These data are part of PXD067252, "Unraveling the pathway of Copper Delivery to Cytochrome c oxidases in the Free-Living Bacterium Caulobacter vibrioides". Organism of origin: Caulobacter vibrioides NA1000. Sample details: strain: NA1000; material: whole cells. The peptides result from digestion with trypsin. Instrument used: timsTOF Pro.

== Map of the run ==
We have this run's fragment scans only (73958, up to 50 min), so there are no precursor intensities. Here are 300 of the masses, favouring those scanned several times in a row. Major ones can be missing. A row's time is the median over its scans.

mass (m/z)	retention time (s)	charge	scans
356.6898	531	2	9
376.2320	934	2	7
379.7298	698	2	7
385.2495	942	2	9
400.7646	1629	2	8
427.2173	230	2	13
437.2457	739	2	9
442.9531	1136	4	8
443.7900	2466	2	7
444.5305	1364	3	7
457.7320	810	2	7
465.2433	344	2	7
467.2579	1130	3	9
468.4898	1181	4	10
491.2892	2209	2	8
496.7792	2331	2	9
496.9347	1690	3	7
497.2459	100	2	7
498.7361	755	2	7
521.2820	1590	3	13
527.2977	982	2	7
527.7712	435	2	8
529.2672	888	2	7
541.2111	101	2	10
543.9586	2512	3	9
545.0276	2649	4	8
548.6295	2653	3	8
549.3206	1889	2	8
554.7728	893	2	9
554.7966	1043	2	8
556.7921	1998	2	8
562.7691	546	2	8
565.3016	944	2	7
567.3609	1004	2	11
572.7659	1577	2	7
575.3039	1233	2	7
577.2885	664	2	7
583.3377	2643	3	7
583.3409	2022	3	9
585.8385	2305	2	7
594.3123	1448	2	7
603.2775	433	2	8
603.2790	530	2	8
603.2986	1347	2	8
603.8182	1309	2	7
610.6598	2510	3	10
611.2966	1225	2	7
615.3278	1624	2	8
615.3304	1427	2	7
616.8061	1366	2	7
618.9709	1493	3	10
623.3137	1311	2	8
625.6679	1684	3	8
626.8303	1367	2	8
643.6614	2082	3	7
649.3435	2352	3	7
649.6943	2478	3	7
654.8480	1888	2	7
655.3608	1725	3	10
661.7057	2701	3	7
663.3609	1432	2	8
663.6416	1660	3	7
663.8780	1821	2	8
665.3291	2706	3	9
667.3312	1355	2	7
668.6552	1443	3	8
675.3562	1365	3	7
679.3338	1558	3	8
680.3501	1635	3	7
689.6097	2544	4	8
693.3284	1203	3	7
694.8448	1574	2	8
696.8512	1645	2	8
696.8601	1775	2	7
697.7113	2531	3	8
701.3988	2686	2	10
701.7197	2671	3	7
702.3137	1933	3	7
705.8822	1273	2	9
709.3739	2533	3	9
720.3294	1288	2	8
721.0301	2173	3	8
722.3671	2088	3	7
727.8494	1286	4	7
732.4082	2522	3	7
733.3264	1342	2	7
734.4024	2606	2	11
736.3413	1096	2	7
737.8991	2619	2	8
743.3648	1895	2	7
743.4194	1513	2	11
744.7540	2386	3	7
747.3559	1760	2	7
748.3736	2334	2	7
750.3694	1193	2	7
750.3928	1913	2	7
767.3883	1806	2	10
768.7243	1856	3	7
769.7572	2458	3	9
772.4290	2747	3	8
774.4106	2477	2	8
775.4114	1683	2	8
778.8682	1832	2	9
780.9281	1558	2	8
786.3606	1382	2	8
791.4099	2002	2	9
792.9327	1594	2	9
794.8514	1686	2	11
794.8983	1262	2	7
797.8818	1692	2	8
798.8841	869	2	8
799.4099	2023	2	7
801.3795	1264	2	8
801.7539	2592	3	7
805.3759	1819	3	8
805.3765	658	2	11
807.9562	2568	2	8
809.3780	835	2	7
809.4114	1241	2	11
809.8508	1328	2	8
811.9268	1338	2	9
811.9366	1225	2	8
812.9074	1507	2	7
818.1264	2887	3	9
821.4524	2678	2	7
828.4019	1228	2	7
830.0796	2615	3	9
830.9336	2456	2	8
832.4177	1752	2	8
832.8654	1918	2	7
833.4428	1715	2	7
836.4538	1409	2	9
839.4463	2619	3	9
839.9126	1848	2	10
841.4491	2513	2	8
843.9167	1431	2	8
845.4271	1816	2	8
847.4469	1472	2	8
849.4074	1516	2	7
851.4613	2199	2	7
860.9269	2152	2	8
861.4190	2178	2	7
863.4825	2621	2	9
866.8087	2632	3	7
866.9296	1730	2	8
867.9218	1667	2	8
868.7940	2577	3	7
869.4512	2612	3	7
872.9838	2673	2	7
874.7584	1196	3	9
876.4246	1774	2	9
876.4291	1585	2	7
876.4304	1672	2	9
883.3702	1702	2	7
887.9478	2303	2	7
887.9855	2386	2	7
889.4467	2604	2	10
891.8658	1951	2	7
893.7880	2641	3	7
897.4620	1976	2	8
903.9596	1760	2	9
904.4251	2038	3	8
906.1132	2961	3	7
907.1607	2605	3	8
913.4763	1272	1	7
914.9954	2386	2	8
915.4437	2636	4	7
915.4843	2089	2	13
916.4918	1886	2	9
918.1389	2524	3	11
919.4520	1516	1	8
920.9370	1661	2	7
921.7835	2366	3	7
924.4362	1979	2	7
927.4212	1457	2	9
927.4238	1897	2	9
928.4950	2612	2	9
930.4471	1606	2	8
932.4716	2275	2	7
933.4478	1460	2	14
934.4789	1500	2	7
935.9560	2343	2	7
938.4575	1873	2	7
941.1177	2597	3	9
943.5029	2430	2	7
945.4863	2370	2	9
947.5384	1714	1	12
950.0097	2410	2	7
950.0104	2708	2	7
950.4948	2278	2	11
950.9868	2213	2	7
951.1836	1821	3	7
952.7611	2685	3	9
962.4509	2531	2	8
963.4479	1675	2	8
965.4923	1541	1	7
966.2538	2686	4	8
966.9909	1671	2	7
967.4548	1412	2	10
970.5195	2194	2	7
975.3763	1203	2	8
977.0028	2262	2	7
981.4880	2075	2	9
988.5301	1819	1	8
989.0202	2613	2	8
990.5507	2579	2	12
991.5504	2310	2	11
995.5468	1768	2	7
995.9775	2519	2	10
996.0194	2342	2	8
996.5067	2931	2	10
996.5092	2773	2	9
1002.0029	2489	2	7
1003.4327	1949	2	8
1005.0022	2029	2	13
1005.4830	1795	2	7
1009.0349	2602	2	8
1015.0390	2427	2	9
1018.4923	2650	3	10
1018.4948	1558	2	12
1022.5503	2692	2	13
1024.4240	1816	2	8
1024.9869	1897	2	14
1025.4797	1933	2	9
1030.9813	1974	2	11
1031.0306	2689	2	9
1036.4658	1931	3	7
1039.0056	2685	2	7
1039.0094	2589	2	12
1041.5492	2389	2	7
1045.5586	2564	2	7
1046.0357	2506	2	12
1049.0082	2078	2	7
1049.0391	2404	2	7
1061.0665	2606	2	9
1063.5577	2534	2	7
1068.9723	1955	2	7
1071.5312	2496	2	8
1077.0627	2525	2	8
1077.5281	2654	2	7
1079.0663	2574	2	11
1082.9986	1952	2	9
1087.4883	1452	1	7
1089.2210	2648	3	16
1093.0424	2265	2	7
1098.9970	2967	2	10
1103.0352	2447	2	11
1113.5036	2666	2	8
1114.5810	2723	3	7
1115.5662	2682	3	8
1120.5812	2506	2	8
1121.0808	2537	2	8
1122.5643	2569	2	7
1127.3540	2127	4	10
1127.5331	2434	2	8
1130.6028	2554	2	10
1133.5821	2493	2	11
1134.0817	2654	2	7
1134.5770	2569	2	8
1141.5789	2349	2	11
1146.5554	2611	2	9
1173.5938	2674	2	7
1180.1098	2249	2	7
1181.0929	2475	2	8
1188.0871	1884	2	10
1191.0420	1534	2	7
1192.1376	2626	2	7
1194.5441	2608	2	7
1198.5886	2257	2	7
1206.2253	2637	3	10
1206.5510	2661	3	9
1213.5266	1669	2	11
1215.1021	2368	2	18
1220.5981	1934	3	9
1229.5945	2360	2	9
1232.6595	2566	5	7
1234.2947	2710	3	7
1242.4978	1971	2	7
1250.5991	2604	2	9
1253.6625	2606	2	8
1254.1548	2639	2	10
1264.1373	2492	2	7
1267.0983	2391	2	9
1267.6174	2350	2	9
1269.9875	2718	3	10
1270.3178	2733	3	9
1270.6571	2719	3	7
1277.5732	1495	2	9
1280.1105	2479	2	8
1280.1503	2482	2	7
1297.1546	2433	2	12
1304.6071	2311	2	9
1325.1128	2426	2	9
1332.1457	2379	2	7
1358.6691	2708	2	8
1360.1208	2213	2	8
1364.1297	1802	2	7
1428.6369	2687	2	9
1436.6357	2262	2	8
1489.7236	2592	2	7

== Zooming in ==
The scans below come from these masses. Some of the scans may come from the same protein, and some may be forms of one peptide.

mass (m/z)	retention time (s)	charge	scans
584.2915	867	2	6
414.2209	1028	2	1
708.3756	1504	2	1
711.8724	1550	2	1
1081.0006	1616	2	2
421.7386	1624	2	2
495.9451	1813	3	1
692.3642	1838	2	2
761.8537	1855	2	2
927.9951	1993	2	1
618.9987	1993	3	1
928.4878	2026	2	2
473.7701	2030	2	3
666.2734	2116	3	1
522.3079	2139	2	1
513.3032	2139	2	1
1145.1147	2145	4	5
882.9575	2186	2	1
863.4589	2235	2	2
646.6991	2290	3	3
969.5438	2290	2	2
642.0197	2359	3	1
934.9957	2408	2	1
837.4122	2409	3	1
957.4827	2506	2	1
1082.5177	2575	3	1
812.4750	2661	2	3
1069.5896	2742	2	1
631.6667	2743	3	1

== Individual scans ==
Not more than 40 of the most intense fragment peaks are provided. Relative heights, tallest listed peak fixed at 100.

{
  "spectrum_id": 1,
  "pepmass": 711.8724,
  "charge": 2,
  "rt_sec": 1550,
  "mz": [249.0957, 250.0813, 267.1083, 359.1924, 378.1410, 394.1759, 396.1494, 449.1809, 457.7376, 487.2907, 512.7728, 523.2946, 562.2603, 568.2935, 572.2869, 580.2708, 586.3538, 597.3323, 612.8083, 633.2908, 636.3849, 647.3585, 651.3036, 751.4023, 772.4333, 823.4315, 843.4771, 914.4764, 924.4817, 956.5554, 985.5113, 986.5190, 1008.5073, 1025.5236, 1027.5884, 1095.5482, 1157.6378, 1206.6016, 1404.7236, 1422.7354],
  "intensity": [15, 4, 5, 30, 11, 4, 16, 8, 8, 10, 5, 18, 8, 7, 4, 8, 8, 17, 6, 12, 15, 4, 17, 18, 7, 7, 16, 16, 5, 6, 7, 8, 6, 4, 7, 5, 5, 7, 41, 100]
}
Fragment ions:
1422.7354  precursor
359.1924  y3
651.3036  b6
843.4771  y7
396.1494  b3
249.0957  b2-18
633.2908  b6-18
378.1410  b3-18
487.2907  y4
449.1809  b4-18
562.2603  b5-18
580.2708  b5
586.3538  y5
1027.5884  y9
772.4333  y6
956.5554  y8
267.1083  b2
647.3585  y11^2+
Top hit: EHEALAWVKPDK
ID confidence: near certain
Could also be: none in contention
From: 8-oxo-dGTP diphosphatase (CCNA_00876, A0A0H3C810)

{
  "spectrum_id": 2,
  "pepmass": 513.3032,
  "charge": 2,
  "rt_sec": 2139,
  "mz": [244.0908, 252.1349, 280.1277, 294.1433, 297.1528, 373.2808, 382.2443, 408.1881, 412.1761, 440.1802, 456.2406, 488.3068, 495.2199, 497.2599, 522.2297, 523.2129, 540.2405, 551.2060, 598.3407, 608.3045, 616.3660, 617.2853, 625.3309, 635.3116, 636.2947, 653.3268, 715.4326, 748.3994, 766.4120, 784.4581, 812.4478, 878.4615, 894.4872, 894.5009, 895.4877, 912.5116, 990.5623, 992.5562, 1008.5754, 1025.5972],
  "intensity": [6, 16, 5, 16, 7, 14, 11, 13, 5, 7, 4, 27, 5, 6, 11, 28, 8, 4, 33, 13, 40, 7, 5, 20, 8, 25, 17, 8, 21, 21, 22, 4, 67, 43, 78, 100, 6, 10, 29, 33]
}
Fragment ions:
912.5116  y8
895.4877  y8-17
894.5009  y8-18
616.3660  y5
1025.5972  precursor
488.3068  y4
653.3268  b6
784.4581  y7
766.4120  b7
635.3116  b6-18
715.4326  y6
294.1433  b3-17
373.2808  y3
636.2947  b6-17
748.3994  b7-18
244.0908  internal QD
625.3309  a6
Top hit: IQS(-h2o)VQDLLK
ID confidence: very likely
Could also be: none in contention
From: Phosphonates-binding protein (CCNA_00367, A0A0H3C4D8)

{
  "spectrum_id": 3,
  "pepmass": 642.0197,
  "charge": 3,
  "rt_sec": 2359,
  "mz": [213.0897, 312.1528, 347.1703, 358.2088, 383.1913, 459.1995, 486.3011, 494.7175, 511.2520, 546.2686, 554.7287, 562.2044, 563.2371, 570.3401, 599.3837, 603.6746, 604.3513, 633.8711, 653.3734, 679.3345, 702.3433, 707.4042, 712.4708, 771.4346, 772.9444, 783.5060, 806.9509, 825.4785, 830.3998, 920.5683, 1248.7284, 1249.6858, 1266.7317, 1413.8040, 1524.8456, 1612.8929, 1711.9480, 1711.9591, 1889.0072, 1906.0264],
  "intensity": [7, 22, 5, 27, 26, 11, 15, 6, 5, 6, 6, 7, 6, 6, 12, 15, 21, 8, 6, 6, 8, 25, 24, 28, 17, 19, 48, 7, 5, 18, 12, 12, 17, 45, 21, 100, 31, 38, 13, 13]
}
Fragment ions:
1612.8929  y15
806.9509  y15^2+
1413.8040  y13
1711.9591  y16
771.4346  y14^2+
358.2088  y4
383.1913  b4
707.4042  y13^2+
712.4708  y7
312.1528  b3
1524.8456  y14-17
783.5060  y8
920.5683  y9
1266.7317  y12
486.3011  y5
603.6746  y17^3+
599.3837  y6
1249.6858  y12-17
633.8711  y12^2+
213.0897  b2
347.1703  internal AQF
511.2520  b5
Top hit: DPVAQFQAFHALLKPGGK
ID confidence: near certain
Could also be: none in contention
From: Methyltransferase (CCNA_01748, A0A0H3C8W5)

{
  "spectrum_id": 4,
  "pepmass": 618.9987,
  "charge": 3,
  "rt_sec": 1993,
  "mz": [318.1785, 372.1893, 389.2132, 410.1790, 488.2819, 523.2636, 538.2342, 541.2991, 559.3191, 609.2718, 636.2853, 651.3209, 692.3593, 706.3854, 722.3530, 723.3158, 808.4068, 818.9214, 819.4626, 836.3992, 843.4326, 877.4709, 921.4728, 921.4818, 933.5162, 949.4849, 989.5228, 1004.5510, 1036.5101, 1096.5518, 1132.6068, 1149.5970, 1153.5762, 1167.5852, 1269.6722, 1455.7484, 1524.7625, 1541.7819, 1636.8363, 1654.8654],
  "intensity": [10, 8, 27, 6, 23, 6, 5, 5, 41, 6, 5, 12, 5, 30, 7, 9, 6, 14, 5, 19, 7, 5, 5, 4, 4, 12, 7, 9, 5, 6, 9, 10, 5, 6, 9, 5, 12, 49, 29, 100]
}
Fragment ions:
1654.8654  y16
1541.7819  y15
559.3191  y6
706.3854  y7
1636.8363  y16-18
389.2132  y4
488.2819  y5
818.9214  y16-18^2+
1524.7625  y15-17
1149.5970  b11
318.1785  y3
1132.6068  y11
1004.5510  y10
1269.6722  y12
372.1893  y4-17
410.1790  internal SANH
1036.5101  b10
877.4709  y17^2+
692.3593  y13^2+
819.4626  y8
933.5162  y9
Top hit: TVISANHQANLFAVANGK
ID confidence: near certain
Could also be: none in contention
From: Phosphonates-binding protein (CCNA_00367, A0A0H3C4D8)

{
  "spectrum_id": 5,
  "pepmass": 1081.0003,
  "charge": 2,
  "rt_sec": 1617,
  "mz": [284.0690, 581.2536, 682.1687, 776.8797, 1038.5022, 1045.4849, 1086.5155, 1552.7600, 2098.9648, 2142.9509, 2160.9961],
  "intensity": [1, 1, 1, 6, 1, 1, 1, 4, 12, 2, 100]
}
Fragment ions:
2160.9961  precursor
776.8797  y14^2+
1552.7600  y14
1045.4849  y19^2+
Top hit: AASESYPPYNVEQAEHGGVR
ID confidence: toss-up
Could also be: none in contention
From: Small heat shock protein (CCNA_03706, A0A0H3CE27), if the peptide is right

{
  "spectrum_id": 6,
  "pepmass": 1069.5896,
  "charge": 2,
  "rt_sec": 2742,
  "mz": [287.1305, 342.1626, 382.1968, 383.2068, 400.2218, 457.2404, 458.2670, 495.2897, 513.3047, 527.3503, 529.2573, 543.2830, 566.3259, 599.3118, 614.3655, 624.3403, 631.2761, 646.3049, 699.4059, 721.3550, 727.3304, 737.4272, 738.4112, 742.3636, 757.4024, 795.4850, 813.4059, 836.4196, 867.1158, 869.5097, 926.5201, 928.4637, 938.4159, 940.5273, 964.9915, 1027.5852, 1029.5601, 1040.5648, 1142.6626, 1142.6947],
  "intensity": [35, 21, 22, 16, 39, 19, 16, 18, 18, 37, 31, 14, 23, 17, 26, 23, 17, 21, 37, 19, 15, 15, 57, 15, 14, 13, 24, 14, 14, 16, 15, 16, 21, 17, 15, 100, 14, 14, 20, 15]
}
Fragment ions:
1027.5852  y11
738.4112  b7-17
400.2218  b4
699.4059  y7
527.3503  y5
287.1305  b3
624.3403  b6-18
513.3047  b5
495.2897  b5-18
869.5097  y9
926.5201  y10
737.4272  b7-18
Top hit: ANTLIELDGALTGAVGDPILGK
ID confidence: very likely
Could also be: none in contention
From: Phosphoserine phosphatase (CCNA_02182, A0A0H3C974)

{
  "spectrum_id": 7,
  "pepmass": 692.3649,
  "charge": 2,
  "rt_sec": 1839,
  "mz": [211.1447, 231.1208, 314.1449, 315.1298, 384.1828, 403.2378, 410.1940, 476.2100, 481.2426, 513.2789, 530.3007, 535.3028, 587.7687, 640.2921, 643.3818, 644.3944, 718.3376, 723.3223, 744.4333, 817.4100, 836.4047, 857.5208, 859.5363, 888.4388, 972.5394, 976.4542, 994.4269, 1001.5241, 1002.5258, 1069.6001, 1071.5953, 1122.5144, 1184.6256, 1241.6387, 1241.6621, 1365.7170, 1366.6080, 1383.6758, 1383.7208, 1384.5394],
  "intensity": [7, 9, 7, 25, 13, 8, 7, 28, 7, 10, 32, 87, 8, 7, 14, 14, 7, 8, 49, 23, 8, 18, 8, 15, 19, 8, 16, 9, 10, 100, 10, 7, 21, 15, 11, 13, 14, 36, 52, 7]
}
Fragment ions:
1069.6001  y10
535.3028  y10^2+
1383.7208  precursor
744.4333  y7
530.3007  y5
315.1298  b4
1184.6256  y11
972.5394  y9
857.5208  y8
1241.6387  y12
643.3818  y6
513.2789  y5-17
723.3223  b8-18
836.4047  b9-18
640.2921  b7
Top hit: AAGDPDLTIQAGVR
ID confidence: near certain
Could also be: none in contention
From: Nickel-cobalt-cadmium resistance protein NccC (CCNA_02806, A0A0H3CA14)
Looks chimeric with: AAGGQIAVEIGEDR [z=2] - y4 476.2100, y6 718.3376, y8 888.4388, y9 1001.5241

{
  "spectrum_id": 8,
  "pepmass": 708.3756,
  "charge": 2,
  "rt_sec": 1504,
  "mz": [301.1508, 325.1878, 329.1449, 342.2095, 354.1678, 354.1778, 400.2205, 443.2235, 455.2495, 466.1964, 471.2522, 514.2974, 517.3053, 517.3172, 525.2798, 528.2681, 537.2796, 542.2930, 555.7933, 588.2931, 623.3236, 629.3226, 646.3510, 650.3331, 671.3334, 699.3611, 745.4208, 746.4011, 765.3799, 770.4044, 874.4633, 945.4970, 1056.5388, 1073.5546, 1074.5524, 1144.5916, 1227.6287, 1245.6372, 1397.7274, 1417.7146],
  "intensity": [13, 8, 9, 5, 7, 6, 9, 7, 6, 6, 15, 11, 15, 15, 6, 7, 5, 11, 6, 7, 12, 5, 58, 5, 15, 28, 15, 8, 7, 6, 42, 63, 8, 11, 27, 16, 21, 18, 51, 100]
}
Fragment ions:
945.4970  y9
646.3510  y6
874.4633  y8
699.3611  precursor-18^2+
1227.6287  y12-18
1245.6372  y12
1144.5916  y11
745.4208  y7
671.3334  b7
517.3053  y5
471.2522  b5
301.1508  internal TAQ
623.3236  y12^2+
1073.5546  y10
542.2930  b6
514.2974  a6
329.1449  internal QAE
1056.5388  y10-17
325.1878  b4-18
528.2681  y10-18^2+
770.4044  b8
537.2796  y10^2+
629.3226  y6-17
650.3331  y13-17^2+
Top hit: VATAQAEVETAAVR
ID confidence: near certain
Could also be: none in contention
From: Nickel-cobalt-cadmium resistance protein NccC (CCNA_02806, A0A0H3CA14)

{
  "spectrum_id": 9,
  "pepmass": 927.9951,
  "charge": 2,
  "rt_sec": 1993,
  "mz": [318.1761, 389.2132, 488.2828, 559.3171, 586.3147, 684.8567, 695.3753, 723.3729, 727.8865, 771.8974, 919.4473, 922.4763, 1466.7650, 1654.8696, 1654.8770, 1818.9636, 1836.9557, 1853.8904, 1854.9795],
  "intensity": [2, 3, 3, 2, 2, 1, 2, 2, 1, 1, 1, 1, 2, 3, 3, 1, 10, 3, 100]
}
Same neutral mass as scan 4, in a different charge state and at about the same time. Shared peaks include that scan's y3, y4, y5, y6 and y16.
Fragment ions:
1854.9795  precursor
1654.8696  y16
488.2828  y5
389.2132  y4
318.1761  y3
723.3729  b7
1466.7650  b14
586.3147  b6
559.3171  y6
727.8865  y14^2+
922.4763  b9
Top hit: TVISANHQANLFAVANGK
ID confidence: very likely
Could also be: none in contention
From: Phosphonates-binding protein (CCNA_00367, A0A0H3C4D8)

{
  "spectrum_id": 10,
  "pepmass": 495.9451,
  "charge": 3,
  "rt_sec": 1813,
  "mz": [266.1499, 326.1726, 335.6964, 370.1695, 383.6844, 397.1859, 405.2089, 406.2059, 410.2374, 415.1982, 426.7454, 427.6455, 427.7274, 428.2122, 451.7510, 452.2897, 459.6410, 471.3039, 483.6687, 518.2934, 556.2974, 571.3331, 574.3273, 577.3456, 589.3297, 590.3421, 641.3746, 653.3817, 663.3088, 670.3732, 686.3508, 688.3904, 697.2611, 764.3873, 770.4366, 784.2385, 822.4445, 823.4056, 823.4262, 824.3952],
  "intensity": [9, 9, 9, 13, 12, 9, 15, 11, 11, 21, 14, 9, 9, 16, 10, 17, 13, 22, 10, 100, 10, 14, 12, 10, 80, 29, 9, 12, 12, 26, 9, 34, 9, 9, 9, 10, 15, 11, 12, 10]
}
Fragment ions:
518.2934  y4
589.3297  y5
688.3904  y6
670.3732  b6
452.2897  b4-18
428.2122  internal EAQV
405.2089  y3
335.6964  b6^2+
Top hit: LDKLEAQVALTER
ID confidence: very likely
Could also be: none in contention
From: Methyltransferase (CCNA_01748, A0A0H3C8W5)

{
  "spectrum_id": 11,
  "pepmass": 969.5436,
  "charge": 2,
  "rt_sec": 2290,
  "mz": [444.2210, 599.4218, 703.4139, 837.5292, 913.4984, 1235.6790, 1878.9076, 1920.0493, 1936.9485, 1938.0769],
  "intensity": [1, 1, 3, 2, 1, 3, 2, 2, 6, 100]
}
Fragment ions:
1938.0769  precursor
703.4139  b7
1235.6790  y11
837.5292  y7
599.4218  y5
Top hit: LSIGGFKPADDTHLLVVR
ID confidence: toss-up
Could also be: none in contention
From: Phosphonates-binding protein (CCNA_00367, A0A0H3C4D8), if the peptide is right

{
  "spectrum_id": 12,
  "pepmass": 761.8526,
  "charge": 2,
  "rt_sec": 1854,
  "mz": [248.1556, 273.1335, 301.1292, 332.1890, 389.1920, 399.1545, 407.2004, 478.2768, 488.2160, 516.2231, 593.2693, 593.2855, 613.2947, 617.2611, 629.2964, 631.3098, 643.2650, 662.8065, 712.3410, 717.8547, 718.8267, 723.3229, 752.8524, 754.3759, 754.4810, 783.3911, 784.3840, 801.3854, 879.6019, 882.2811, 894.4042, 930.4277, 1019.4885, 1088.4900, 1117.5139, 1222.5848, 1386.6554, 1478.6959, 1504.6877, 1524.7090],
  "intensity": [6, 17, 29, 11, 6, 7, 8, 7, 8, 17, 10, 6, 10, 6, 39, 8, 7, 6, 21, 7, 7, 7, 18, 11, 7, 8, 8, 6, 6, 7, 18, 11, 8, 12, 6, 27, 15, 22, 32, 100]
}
Fragment ions:
629.2964  b5
301.1292  b2
1222.5848  y10
712.3410  b6-18
752.8524  precursor-18^2+
894.4042  y7
516.2231  b4
273.1335  a2
930.4277  b8
593.2693  y4
407.2004  y3
783.3911  b7-18
488.2160  internal TAEW
389.1920  y3-18
1117.5139  y9-18
801.3854  b7
Top hit: HYSQITAEWEMK
ID confidence: near certain
Could also be: none in contention
From: Beta-xylanase (CCNA_03137, A0A0H3CBI1)

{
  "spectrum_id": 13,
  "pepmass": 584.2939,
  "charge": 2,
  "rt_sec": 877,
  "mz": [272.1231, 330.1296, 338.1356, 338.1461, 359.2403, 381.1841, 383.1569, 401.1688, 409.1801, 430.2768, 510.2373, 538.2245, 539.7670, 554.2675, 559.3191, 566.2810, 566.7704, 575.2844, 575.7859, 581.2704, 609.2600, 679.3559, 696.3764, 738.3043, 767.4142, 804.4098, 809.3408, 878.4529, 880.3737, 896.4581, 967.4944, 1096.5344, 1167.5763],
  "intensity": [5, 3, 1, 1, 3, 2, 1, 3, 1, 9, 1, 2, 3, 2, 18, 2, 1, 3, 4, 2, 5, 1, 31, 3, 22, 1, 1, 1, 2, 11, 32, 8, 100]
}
Fragment ions:
1167.5763  precursor
967.4944  y9
696.3764  y6
767.4142  y7
559.3191  y5
896.4581  y8
430.2768  y4
1096.5344  y10
609.2600  b6
272.1231  b3
575.7859  precursor-18^2+ iso1
401.1688  b4
575.2844  precursor-18^2+
738.3043  b7
359.2403  y3
539.7670  y10-18^2+
330.1296  internal EAE
581.2704  a6
880.3737  b9
679.3559  y6-17
338.1461  internal EAH
878.4529  y8-18
809.3408  b8
383.1569  b4-18
409.1801  internal AEAH
Top hit: AEAEAHEAALR
ID confidence: near certain
Could also be: none in contention
From: LysR-family transcriptional regulator (CCNA_01174, A0A0H3C7A7)

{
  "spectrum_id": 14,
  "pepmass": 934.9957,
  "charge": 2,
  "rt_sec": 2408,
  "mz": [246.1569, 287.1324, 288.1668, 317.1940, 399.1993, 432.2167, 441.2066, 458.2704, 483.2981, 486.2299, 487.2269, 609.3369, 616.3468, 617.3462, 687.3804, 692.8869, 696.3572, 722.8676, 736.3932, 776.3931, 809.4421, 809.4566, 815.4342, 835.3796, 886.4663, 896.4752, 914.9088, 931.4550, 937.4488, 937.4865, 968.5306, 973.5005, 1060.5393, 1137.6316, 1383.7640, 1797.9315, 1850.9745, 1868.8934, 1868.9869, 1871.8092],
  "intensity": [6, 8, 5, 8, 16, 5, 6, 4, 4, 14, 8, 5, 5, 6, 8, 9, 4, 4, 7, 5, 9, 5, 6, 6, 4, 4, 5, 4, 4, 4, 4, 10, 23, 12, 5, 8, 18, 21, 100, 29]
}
Fragment ions:
1868.9869  precursor
1060.5393  y11
399.1993  b4
486.2299  b5
973.5005  y10
687.3804  y7
1797.9315  y18
317.1940  y3
287.1324  internal AQS
246.1569  y2
815.4342  y8
1383.7640  y14
809.4566  b8
616.3468  y6
432.2167  y4
896.4752  b9
696.3572  b7
886.4663  y9
Top hit: AQAQSPLISSAQAALDAAR
ID confidence: near certain
Could also be: none in contention
From: Nickel-cobalt-cadmium resistance protein NccC (CCNA_02806, A0A0H3CA14)

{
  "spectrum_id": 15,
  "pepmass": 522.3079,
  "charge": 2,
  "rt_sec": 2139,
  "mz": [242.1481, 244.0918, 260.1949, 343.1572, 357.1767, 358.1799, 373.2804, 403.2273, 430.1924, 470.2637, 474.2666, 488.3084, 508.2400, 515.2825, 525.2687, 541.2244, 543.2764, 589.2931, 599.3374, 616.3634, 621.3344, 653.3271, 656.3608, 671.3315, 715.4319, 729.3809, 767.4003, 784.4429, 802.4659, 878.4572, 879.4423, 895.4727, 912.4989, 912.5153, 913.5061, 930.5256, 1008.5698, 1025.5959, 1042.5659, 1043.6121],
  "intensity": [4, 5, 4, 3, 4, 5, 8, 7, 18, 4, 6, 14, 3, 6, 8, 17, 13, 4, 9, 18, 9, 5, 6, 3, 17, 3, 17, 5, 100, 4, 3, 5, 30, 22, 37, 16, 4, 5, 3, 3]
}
Against scan 2, the neutral mass is about 18.01 Da heavier. The peaks in common include that scan's y3, y4, y5 and y6. Moved by the same mass: that scan's b6 to 671.3315, y7 to 802.4659, y8 to 930.5256.
Fragment ions:
802.4659  y7
913.5061  y8-17
912.5153  y8-18
616.3634  y5
430.1924  internal SVQD
767.4003  b7-17
715.4319  y6
930.5256  y8
488.3084  y4
599.3374  y5-17
373.2804  y3
653.3271  b6-18
784.4429  y7-18
244.0918  internal QD
357.1767  internal QDL
242.1481  b2
260.1949  y2
343.1572  internal VQD
671.3315  b6
1043.6121  precursor
Top hit: IQSVQDLLK
ID confidence: near certain
Could also be: none in contention
From: Phosphonates-binding protein (CCNA_00367, A0A0H3C4D8)

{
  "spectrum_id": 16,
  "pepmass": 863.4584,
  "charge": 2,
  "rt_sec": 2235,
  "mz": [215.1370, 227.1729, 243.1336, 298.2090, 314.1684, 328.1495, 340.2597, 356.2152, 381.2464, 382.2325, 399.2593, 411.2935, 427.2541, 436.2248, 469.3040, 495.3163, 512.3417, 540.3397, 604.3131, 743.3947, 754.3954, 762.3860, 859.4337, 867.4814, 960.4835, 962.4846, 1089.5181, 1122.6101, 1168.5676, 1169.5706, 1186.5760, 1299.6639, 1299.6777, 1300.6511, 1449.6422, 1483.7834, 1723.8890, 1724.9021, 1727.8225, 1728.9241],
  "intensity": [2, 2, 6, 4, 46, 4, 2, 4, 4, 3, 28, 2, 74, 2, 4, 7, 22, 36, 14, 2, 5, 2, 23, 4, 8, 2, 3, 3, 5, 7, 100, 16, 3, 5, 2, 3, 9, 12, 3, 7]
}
Fragment ions:
1186.5760  y12
427.2541  b4
314.1684  b3
540.3397  b5
399.2593  a4
859.4337  y9
512.3417  a5
1299.6639  y13
604.3131  y6
960.4835  y10
243.1336  b2
1168.5676  y12-18
867.4814  b8
328.1495  internal PET
1483.7834  y15
1122.6101  b11
1089.5181  y11
436.2248  y4
215.1370  a2
762.3860  y8
Top hit: LEAILPETPSAPASMAK
ID confidence: near certain
Could also be: none in contention
From: Lysozyme (spmX, A0A0H3C9Y4)

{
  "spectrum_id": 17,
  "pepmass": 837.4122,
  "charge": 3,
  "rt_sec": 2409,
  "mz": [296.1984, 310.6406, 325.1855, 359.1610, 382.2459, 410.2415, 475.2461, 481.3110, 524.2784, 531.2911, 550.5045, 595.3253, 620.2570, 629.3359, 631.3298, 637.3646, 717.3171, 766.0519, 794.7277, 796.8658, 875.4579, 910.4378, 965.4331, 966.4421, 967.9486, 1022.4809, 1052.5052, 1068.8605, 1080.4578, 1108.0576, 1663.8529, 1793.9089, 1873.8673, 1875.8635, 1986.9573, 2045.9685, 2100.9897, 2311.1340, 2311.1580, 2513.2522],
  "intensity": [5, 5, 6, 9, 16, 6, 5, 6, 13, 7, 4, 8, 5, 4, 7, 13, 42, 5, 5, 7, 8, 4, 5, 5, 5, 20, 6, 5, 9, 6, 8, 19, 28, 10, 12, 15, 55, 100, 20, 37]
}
Fragment ions:
2311.1340  y22
2100.9897  y20
717.3171  y6
1873.8673  y17
1022.4809  y19^2+
1793.9089  b19
382.2459  a5
637.3646  b8
524.2784  b7
1986.9573  y18
359.1610  y6^2+
1080.4578  y9
410.2415  b5
325.1855  internal PIGG
794.7277  y23^3+
966.4421  y8 iso1
310.6406  y5^2+
620.2570  y5
965.4331  y8
Top hit: AGAPIGGIGTQSHLGLDFTPPGMC(cam)R
ID confidence: very likely
Could also be: none in contention
From: Beta-xylanase (CCNA_03137, A0A0H3CBI1)

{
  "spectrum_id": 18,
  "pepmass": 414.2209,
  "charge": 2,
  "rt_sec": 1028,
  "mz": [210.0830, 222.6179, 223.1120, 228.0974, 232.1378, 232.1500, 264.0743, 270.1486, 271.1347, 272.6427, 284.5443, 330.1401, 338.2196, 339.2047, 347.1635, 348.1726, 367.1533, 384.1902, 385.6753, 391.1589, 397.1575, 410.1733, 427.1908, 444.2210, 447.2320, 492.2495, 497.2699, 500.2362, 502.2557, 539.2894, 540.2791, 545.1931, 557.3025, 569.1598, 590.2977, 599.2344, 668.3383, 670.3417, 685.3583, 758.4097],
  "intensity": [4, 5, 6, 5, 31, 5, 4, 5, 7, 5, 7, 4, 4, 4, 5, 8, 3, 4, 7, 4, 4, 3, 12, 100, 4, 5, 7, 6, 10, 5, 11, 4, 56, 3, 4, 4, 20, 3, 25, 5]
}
Fragment ions:
444.2210  y4
557.3025  y5
232.1378  y2
685.3583  y6
668.3383  y6-17
427.1908  y4-17
540.2791  y5-17
271.1347  b3
222.6179  y4^2+
270.1486  y5-18^2+
347.1635  y3
539.2894  y5-18
330.1401  y3-17
Top hit: AAQLPDGR
ID confidence: near certain
Could also be: none in contention
From: Lysozyme (spmX, A0A0H3C9Y4)

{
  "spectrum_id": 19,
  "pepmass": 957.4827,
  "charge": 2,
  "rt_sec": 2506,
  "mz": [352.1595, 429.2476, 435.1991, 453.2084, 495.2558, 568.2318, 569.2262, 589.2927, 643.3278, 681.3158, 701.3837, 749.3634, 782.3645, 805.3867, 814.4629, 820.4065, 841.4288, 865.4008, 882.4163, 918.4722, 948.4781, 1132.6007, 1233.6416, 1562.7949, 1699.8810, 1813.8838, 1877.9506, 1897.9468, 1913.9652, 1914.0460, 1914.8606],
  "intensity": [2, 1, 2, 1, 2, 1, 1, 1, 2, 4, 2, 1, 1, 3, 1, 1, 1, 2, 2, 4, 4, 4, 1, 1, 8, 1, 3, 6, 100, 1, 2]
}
Fragment ions:
1913.9652  precursor
1699.8810  y14
948.4781  precursor-18^2+
918.4722  y7
681.3158  b6
1132.6007  y9
805.3867  y6
352.1595  b3
865.4008  b8-18
495.2558  y4
435.1991  b4-18
841.4288  y14-18^2+
782.3645  b7
568.2318  b5
1233.6416  y10
453.2084  b4
1562.7949  y13
Top hit: VDHTDLTTLLYFQGYK
ID confidence: near certain
Could also be: none in contention
From: Phosphoserine phosphatase (CCNA_02182, A0A0H3C974)

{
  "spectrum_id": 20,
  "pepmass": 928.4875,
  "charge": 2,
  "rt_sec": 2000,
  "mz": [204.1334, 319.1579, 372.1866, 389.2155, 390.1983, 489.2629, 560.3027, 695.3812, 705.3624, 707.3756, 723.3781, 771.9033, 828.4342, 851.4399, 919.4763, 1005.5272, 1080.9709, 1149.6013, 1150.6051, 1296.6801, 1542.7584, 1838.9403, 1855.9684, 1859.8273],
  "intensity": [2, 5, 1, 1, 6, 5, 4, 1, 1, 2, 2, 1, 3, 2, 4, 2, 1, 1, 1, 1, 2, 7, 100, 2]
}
Relative to scan 9, this peptide measures about 0.98 Da heavier. Shared peaks include scan 9's b7. Moved by the same mass: scan 9's y3 to 319.1579, y4 to 390.1983, y5 to 489.2629, y6 to 560.3027.
Fragment ions:
1855.9684  precursor
390.1983  y4
489.2629  y5
319.1579  y3
560.3027  y6
919.4763  precursor-18^2+
828.4342  y16^2+
1542.7584  y15
723.3781  b7
204.1334  y2
1005.5272  y10
707.3756  y7
851.4399  b8
1296.6801  b12
1150.6051  b11 iso1
695.3812  a7
372.1866  y4-18
1149.6013  b11
705.3624  b7-18
389.2155  internal FAVA
Top hit: TVISANHQANLFAVAN(deam)GK
ID confidence: near certain
Could also be: none in contention
From: Phosphonates-binding protein (CCNA_00367, A0A0H3C4D8)

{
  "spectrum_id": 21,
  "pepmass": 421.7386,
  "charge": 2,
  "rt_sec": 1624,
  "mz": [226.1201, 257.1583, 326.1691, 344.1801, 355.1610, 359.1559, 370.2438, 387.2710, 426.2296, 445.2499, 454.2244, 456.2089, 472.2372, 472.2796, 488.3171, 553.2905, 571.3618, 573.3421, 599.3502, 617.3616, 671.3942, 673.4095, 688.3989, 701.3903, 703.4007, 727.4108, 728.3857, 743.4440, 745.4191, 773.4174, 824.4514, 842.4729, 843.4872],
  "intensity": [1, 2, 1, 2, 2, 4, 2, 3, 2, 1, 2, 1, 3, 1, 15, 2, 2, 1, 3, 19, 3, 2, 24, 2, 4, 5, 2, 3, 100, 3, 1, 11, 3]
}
Fragment ions:
745.4191  y7
688.3989  y6
617.3616  y5
488.3171  y4
842.4729  precursor
727.4108  y7-18
359.1559  internal GAET
599.3502  y5-18
387.2710  y3
370.2438  y3-17
355.1610  b4
344.1801  internal ETL
257.1583  y2-17
456.2089  b5
326.1691  internal ETL-18
226.1201  b3
Top hit: PGAETLVR
ID confidence: near certain
Could also be: none in contention
From: Phosphoserine phosphatase (CCNA_02182, A0A0H3C974)

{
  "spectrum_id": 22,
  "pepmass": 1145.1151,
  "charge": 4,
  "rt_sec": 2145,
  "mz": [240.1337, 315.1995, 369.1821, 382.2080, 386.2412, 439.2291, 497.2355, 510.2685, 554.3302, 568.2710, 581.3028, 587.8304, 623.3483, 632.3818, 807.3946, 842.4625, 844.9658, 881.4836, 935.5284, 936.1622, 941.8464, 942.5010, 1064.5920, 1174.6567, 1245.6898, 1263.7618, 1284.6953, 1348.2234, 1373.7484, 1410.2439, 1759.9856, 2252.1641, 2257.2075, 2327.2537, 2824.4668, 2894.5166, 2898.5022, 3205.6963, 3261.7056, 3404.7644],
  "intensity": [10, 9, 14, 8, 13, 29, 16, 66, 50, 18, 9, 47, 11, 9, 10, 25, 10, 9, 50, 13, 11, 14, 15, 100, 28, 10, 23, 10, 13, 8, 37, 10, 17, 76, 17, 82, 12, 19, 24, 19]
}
Fragment ions:
2894.5166  y24
941.8464  y23^3+
Top hit: ELQEELGIKVAQAC(cam)LAPFVFASHSYESFHLLMPLYLLRR with an M+1 precursor
ID confidence: toss-up
Could also be: none in contention
From: 8-oxo-dGTP diphosphatase (CCNA_00876, A0A0H3C810), if the peptide is right

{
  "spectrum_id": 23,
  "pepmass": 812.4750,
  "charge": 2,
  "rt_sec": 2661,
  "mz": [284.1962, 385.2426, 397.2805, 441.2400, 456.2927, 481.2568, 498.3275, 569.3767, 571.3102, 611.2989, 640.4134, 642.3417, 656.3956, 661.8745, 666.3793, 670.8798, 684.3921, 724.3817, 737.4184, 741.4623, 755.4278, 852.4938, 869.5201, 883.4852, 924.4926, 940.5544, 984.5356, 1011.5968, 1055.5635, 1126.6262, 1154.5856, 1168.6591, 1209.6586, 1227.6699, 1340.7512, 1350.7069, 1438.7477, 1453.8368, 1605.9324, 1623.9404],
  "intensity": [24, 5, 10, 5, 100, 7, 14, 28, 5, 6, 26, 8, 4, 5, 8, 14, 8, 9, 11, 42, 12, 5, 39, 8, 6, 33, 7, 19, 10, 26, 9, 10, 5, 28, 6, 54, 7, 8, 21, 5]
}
Fragment ions:
456.2927  y4
741.4623  y7
869.5201  y8
940.5544  y9
569.3767  y5
1227.6699  y12
1126.6262  y11
640.4134  y6
284.1962  b3
1011.5968  y10
498.3275  b5
670.8798  y13^2+
755.4278  b8
737.4184  b8-18
1055.5635  b11
397.2805  b4
1168.6591  b12
666.3793  b7-18
883.4852  b9
1453.8368  y14
684.3921  b7
984.5356  b10
1340.7512  y13
1623.9404  precursor
661.8745  y13-18^2+
1209.6586  y12-18
852.4938  y8-17
656.3956  a7
Top hit: GLLLTDAAQTALPALR
ID confidence: near certain
Could also be: none in contention
From: LysR-family transcriptional regulator (CCNA_01174, A0A0H3C7A7)
Looks chimeric with: WSPVTESLLMYAAR [z=2] - y5 611.2989, y6 724.3817, y8 924.4926, y10 1154.5856, y12 1350.7069

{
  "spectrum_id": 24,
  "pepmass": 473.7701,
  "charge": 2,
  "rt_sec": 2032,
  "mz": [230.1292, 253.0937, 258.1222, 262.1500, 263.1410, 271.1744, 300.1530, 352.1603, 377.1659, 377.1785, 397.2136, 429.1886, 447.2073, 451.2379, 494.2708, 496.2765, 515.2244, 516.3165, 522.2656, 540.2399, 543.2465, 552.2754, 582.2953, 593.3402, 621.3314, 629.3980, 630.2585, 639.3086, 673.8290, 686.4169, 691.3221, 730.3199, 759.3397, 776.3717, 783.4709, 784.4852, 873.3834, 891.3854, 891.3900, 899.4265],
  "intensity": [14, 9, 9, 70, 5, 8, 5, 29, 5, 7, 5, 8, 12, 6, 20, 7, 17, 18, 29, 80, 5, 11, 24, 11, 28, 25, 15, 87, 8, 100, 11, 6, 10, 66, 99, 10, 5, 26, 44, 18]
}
Fragment ions:
686.4169  y6
783.4709  y7
629.3980  y5
516.3165  y4
271.1744  y2-17
496.2765  internal PGLEV
300.1530  internal GLE
Top hit: YPGLEVIR
ID confidence: near certain
Could also be: none in contention
From: LysR-family transcriptional regulator (CCNA_01174, A0A0H3C7A7)
Looks chimeric with: AWGLVDHVYDSR [z=3] - b2 258.1222, y2 262.1500, y3 377.1785, y4 540.2399, y5 639.3086, y6 776.3717, y7 891.3900

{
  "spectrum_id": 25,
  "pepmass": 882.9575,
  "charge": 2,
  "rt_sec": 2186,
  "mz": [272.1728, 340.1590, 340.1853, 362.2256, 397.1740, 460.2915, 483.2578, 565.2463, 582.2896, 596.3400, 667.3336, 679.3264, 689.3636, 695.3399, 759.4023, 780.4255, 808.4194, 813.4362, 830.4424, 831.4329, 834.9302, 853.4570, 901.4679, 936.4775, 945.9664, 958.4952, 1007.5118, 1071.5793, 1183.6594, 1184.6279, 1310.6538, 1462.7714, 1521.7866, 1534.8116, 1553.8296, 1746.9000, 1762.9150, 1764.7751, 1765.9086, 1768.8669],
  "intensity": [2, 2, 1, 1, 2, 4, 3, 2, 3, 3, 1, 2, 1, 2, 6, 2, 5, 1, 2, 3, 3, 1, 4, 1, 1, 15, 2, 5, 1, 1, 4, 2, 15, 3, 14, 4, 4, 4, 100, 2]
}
Fragment ions:
759.4023  y7
582.2896  b6
272.1728  y2
340.1853  b3
Top hit: LEPNGAPVIDATLSDPR
ID confidence: very likely
Could also be: none in contention
From: histidine kinase (CCNA_01363, A0A0H3C7R0)

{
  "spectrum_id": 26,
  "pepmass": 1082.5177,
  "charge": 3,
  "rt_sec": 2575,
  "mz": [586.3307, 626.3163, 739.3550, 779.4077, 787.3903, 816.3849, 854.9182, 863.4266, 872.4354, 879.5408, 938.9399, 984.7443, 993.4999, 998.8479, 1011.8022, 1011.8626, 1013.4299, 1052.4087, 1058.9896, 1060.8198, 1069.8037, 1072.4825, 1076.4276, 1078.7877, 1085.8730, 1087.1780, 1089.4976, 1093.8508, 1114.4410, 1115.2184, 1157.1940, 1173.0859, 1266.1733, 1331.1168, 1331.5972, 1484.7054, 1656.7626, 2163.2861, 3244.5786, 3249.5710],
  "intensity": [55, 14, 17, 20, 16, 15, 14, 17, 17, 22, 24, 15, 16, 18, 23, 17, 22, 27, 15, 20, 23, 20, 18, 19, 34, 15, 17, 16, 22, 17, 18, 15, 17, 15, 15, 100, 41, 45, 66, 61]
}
Fragment ions:
1484.7054  y14
586.3307  y5
1656.7626  y16
872.4354  b17-18^2+
1058.9896  y20^2+
Top hit: VDVSDSKDVAIDMTLTAPGC(cam)PVAGEMPGWVK
ID confidence: toss-up
Could also be: none in contention
From: FeS assembly SUF system protein (CCNA_01935, A0A0H3C9H0), if the peptide is right

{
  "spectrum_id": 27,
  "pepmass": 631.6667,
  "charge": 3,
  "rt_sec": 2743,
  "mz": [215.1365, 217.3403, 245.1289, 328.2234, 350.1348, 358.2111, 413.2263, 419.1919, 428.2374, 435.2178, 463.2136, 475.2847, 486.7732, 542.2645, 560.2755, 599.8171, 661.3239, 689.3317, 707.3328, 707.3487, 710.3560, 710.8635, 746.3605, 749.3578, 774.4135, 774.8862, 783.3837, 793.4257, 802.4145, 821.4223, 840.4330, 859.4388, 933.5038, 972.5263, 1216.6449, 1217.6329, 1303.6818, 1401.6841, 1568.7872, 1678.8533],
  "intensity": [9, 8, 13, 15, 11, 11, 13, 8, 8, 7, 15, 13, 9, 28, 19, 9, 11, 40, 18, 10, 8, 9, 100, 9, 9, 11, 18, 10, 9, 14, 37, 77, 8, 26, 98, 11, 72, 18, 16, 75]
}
Fragment ions:
746.3605  y6
1216.6449  y10
859.4388  y7
1678.8533  y14
1303.6818  y11
689.3317  y5
542.2645  y4
972.5263  y8
783.3837  y13^2+
1401.6841  y12-17
328.2234  b3
475.2847  b4
245.1289  internal PF
413.2263  y3
350.1348  internal FDS
358.2111  internal PFL
774.8862  y13-17^2+
486.7732  y8^2+
774.4135  b7
215.1365  b2
599.8171  y10-18^2+
Top hit: TILFDSPFLLGFEHTR
ID confidence: near certain
Could also be: none in contention
From: Small heat shock protein (CCNA_03706, A0A0H3CE27)

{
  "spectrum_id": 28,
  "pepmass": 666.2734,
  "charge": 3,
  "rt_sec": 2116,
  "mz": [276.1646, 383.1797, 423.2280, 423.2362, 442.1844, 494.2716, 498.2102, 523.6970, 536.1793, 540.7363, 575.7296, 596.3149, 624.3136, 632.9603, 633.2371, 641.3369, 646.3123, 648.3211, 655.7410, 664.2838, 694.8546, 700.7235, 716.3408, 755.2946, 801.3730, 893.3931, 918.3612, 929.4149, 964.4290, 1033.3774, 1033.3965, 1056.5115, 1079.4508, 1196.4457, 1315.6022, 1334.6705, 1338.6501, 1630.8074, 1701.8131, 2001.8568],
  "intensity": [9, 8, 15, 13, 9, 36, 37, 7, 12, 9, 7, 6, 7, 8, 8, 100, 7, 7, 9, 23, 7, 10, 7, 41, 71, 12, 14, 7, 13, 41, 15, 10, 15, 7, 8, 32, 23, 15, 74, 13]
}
Fragment ions:
641.3369  y5
801.3730  y6
1033.3774  b9
755.2946  b7
498.2102  b5
494.2716  y4
1079.4508  y8
918.3612  b8
423.2362  y3
964.4290  y7
536.1793  internal PC(cam)YD
276.1646  y2
1196.4457  b10
624.3136  y5-17
Top hit: MAHASPC(cam)YDYC(cam)FAFTR
ID confidence: near certain
Could also be: none in contention
From: Methyltransferase (CCNA_01748, A0A0H3C8W5)

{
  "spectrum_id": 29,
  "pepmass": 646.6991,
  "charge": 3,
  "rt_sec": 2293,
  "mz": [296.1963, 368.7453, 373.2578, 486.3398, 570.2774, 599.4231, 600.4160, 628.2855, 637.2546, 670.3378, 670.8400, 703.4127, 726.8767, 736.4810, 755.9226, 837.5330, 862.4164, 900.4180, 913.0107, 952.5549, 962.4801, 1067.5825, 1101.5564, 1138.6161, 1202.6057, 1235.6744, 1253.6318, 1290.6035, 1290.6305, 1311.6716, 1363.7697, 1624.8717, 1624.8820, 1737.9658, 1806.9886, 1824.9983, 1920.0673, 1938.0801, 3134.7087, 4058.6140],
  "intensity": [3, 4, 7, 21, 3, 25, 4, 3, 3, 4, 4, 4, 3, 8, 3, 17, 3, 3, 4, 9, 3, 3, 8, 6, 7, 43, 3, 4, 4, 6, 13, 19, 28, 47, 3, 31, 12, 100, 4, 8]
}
Fragment ions:
1938.0801  precursor
1737.9658  y16
1235.6744  y11
1824.9983  y17
1624.8820  y15
599.4231  y5
486.3398  y4
837.5330  y7
1363.7697  y12
952.5549  y8
736.4810  y6
1101.5564  b11
373.2578  y3
1202.6057  b12
1138.6161  y10
703.4127  b7
670.8400  b13^2+ iso1
913.0107  y17^2+
368.7453  y6^2+
670.3378  b13^2+
1806.9886  y17-18
726.8767  b14^2+
296.1963  b3-18
755.9226  y13^2+
637.2546  internal PADDTH
1067.5825  y9
Top hit: LSIGGFKPADDTHLLVVR
ID confidence: near certain
Could also be: none in contention
From: Phosphonates-binding protein (CCNA_00367, A0A0H3C4D8)

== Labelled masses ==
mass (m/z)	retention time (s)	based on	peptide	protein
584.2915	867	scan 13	AEAEAHEAALR	LysR-family transcriptional regulator (A0A0H3C7A7)
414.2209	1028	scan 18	AAQLPDGR	spmX
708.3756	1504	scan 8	VATAQAEVETAAVR	Nickel-cobalt-cadmium resistance protein NccC (A0A0H3CA14)
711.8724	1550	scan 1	EHEALAWVKPDK	8-oxo-dGTP diphosphatase (A0A0H3C810)
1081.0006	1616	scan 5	AASESYPPYNVEQAEHGGVR (uncertain)	Small heat shock protein (A0A0H3CE27), if the peptide is right
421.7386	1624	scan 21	PGAETLVR	Phosphoserine phosphatase (A0A0H3C974)
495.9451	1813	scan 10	LDKLEAQVALTER	Methyltransferase (A0A0H3C8W5)
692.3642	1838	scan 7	AAGDPDLTIQAGVR	Nickel-cobalt-cadmium resistance protein NccC (A0A0H3CA14)
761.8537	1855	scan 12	HYSQITAEWEMK	Beta-xylanase (A0A0H3CBI1)
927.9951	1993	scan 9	TVISANHQANLFAVANGK	Phosphonates-binding protein (A0A0H3C4D8)
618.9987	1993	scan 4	TVISANHQANLFAVANGK	Phosphonates-binding protein (A0A0H3C4D8)
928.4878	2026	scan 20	TVISANHQANLFAVAN(deam)GK	Phosphonates-binding protein (A0A0H3C4D8)
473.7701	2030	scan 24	YPGLEVIR	LysR-family transcriptional regulator (A0A0H3C7A7)
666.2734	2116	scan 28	MAHASPC(cam)YDYC(cam)FAFTR	Methyltransferase (A0A0H3C8W5)
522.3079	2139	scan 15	IQSVQDLLK	Phosphonates-binding protein (A0A0H3C4D8)
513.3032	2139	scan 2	IQS(-h2o)VQDLLK	Phosphonates-binding protein (A0A0H3C4D8)
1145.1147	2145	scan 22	ELQEELGIKVAQAC(cam)LAPFVFASHSYESFHLLMPLYLLRR with an M+1 precursor (uncertain)	8-oxo-dGTP diphosphatase (A0A0H3C810), if the peptide is right
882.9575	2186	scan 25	LEPNGAPVIDATLSDPR	histidine kinase (A0A0H3C7R0)
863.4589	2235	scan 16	LEAILPETPSAPASMAK	spmX
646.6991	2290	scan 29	LSIGGFKPADDTHLLVVR	Phosphonates-binding protein (A0A0H3C4D8)
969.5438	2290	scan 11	LSIGGFKPADDTHLLVVR (uncertain)	Phosphonates-binding protein (A0A0H3C4D8), if the peptide is right
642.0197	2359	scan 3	DPVAQFQAFHALLKPGGK	Methyltransferase (A0A0H3C8W5)
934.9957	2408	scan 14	AQAQSPLISSAQAALDAAR	Nickel-cobalt-cadmium resistance protein NccC (A0A0H3CA14)
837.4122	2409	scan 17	AGAPIGGIGTQSHLGLDFTPPGMC(cam)R	Beta-xylanase (A0A0H3CBI1)
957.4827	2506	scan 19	VDHTDLTTLLYFQGYK	Phosphoserine phosphatase (A0A0H3C974)
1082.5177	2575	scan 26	VDVSDSKDVAIDMTLTAPGC(cam)PVAGEMPGWVK (uncertain)	FeS assembly SUF system protein (A0A0H3C9H0), if the peptide is right
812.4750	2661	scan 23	GLLLTDAAQTALPALR	LysR-family transcriptional regulator (A0A0H3C7A7)
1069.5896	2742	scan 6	ANTLIELDGALTGAVGDPILGK	Phosphoserine phosphatase (A0A0H3C974)
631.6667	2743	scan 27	TILFDSPFLLGFEHTR	Small heat shock protein (A0A0H3CE27)

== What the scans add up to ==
- Scans 2, 4, 9, 15, 20 and 29: 3 peptides of Phosphonates-binding protein (CCNA_00367, A0A0H3C4D8). These scans cover residues 133-141, 180-197 and 275-292 of its 341 residues. Scan 11 may belong here too.
- Scans 3, 10 and 28: 3 peptides of Methyltransferase (CCNA_01748, A0A0H3C8W5). These scans cover residues 51-63 and 237-270 of its 309 residues.
- Scans 6, 19 and 21: 3 peptides of Phosphoserine phosphatase (CCNA_02182, A0A0H3C974). These scans cover residues 152-159, 193-214 and 271-286 of its 292 residues.
- Scans 7, 8 and 14: 3 peptides of Nickel-cobalt-cadmium resistance protein NccC (CCNA_02806, A0A0H3CA14). These scans cover residues 40-58, 111-124 and 262-275 of its 412 residues.
- Scans 12 and 17: 2 peptides of Beta-xylanase (CCNA_03137, A0A0H3CBI1). These scans cover residues 62-73 and 222-246 of its 352 residues.
- Scans 13, 23 and 24: 3 peptides of LysR-family transcriptional regulator (CCNA_01174, A0A0H3C7A7). These scans cover residues 64-79, 157-164 and 300-310 of its 318 residues.
- Scans 16 and 18: 2 peptides of Lysozyme (spmX, A0A0H3C9Y4). These scans cover residues 25-32 and 226-242 of its 431 residues.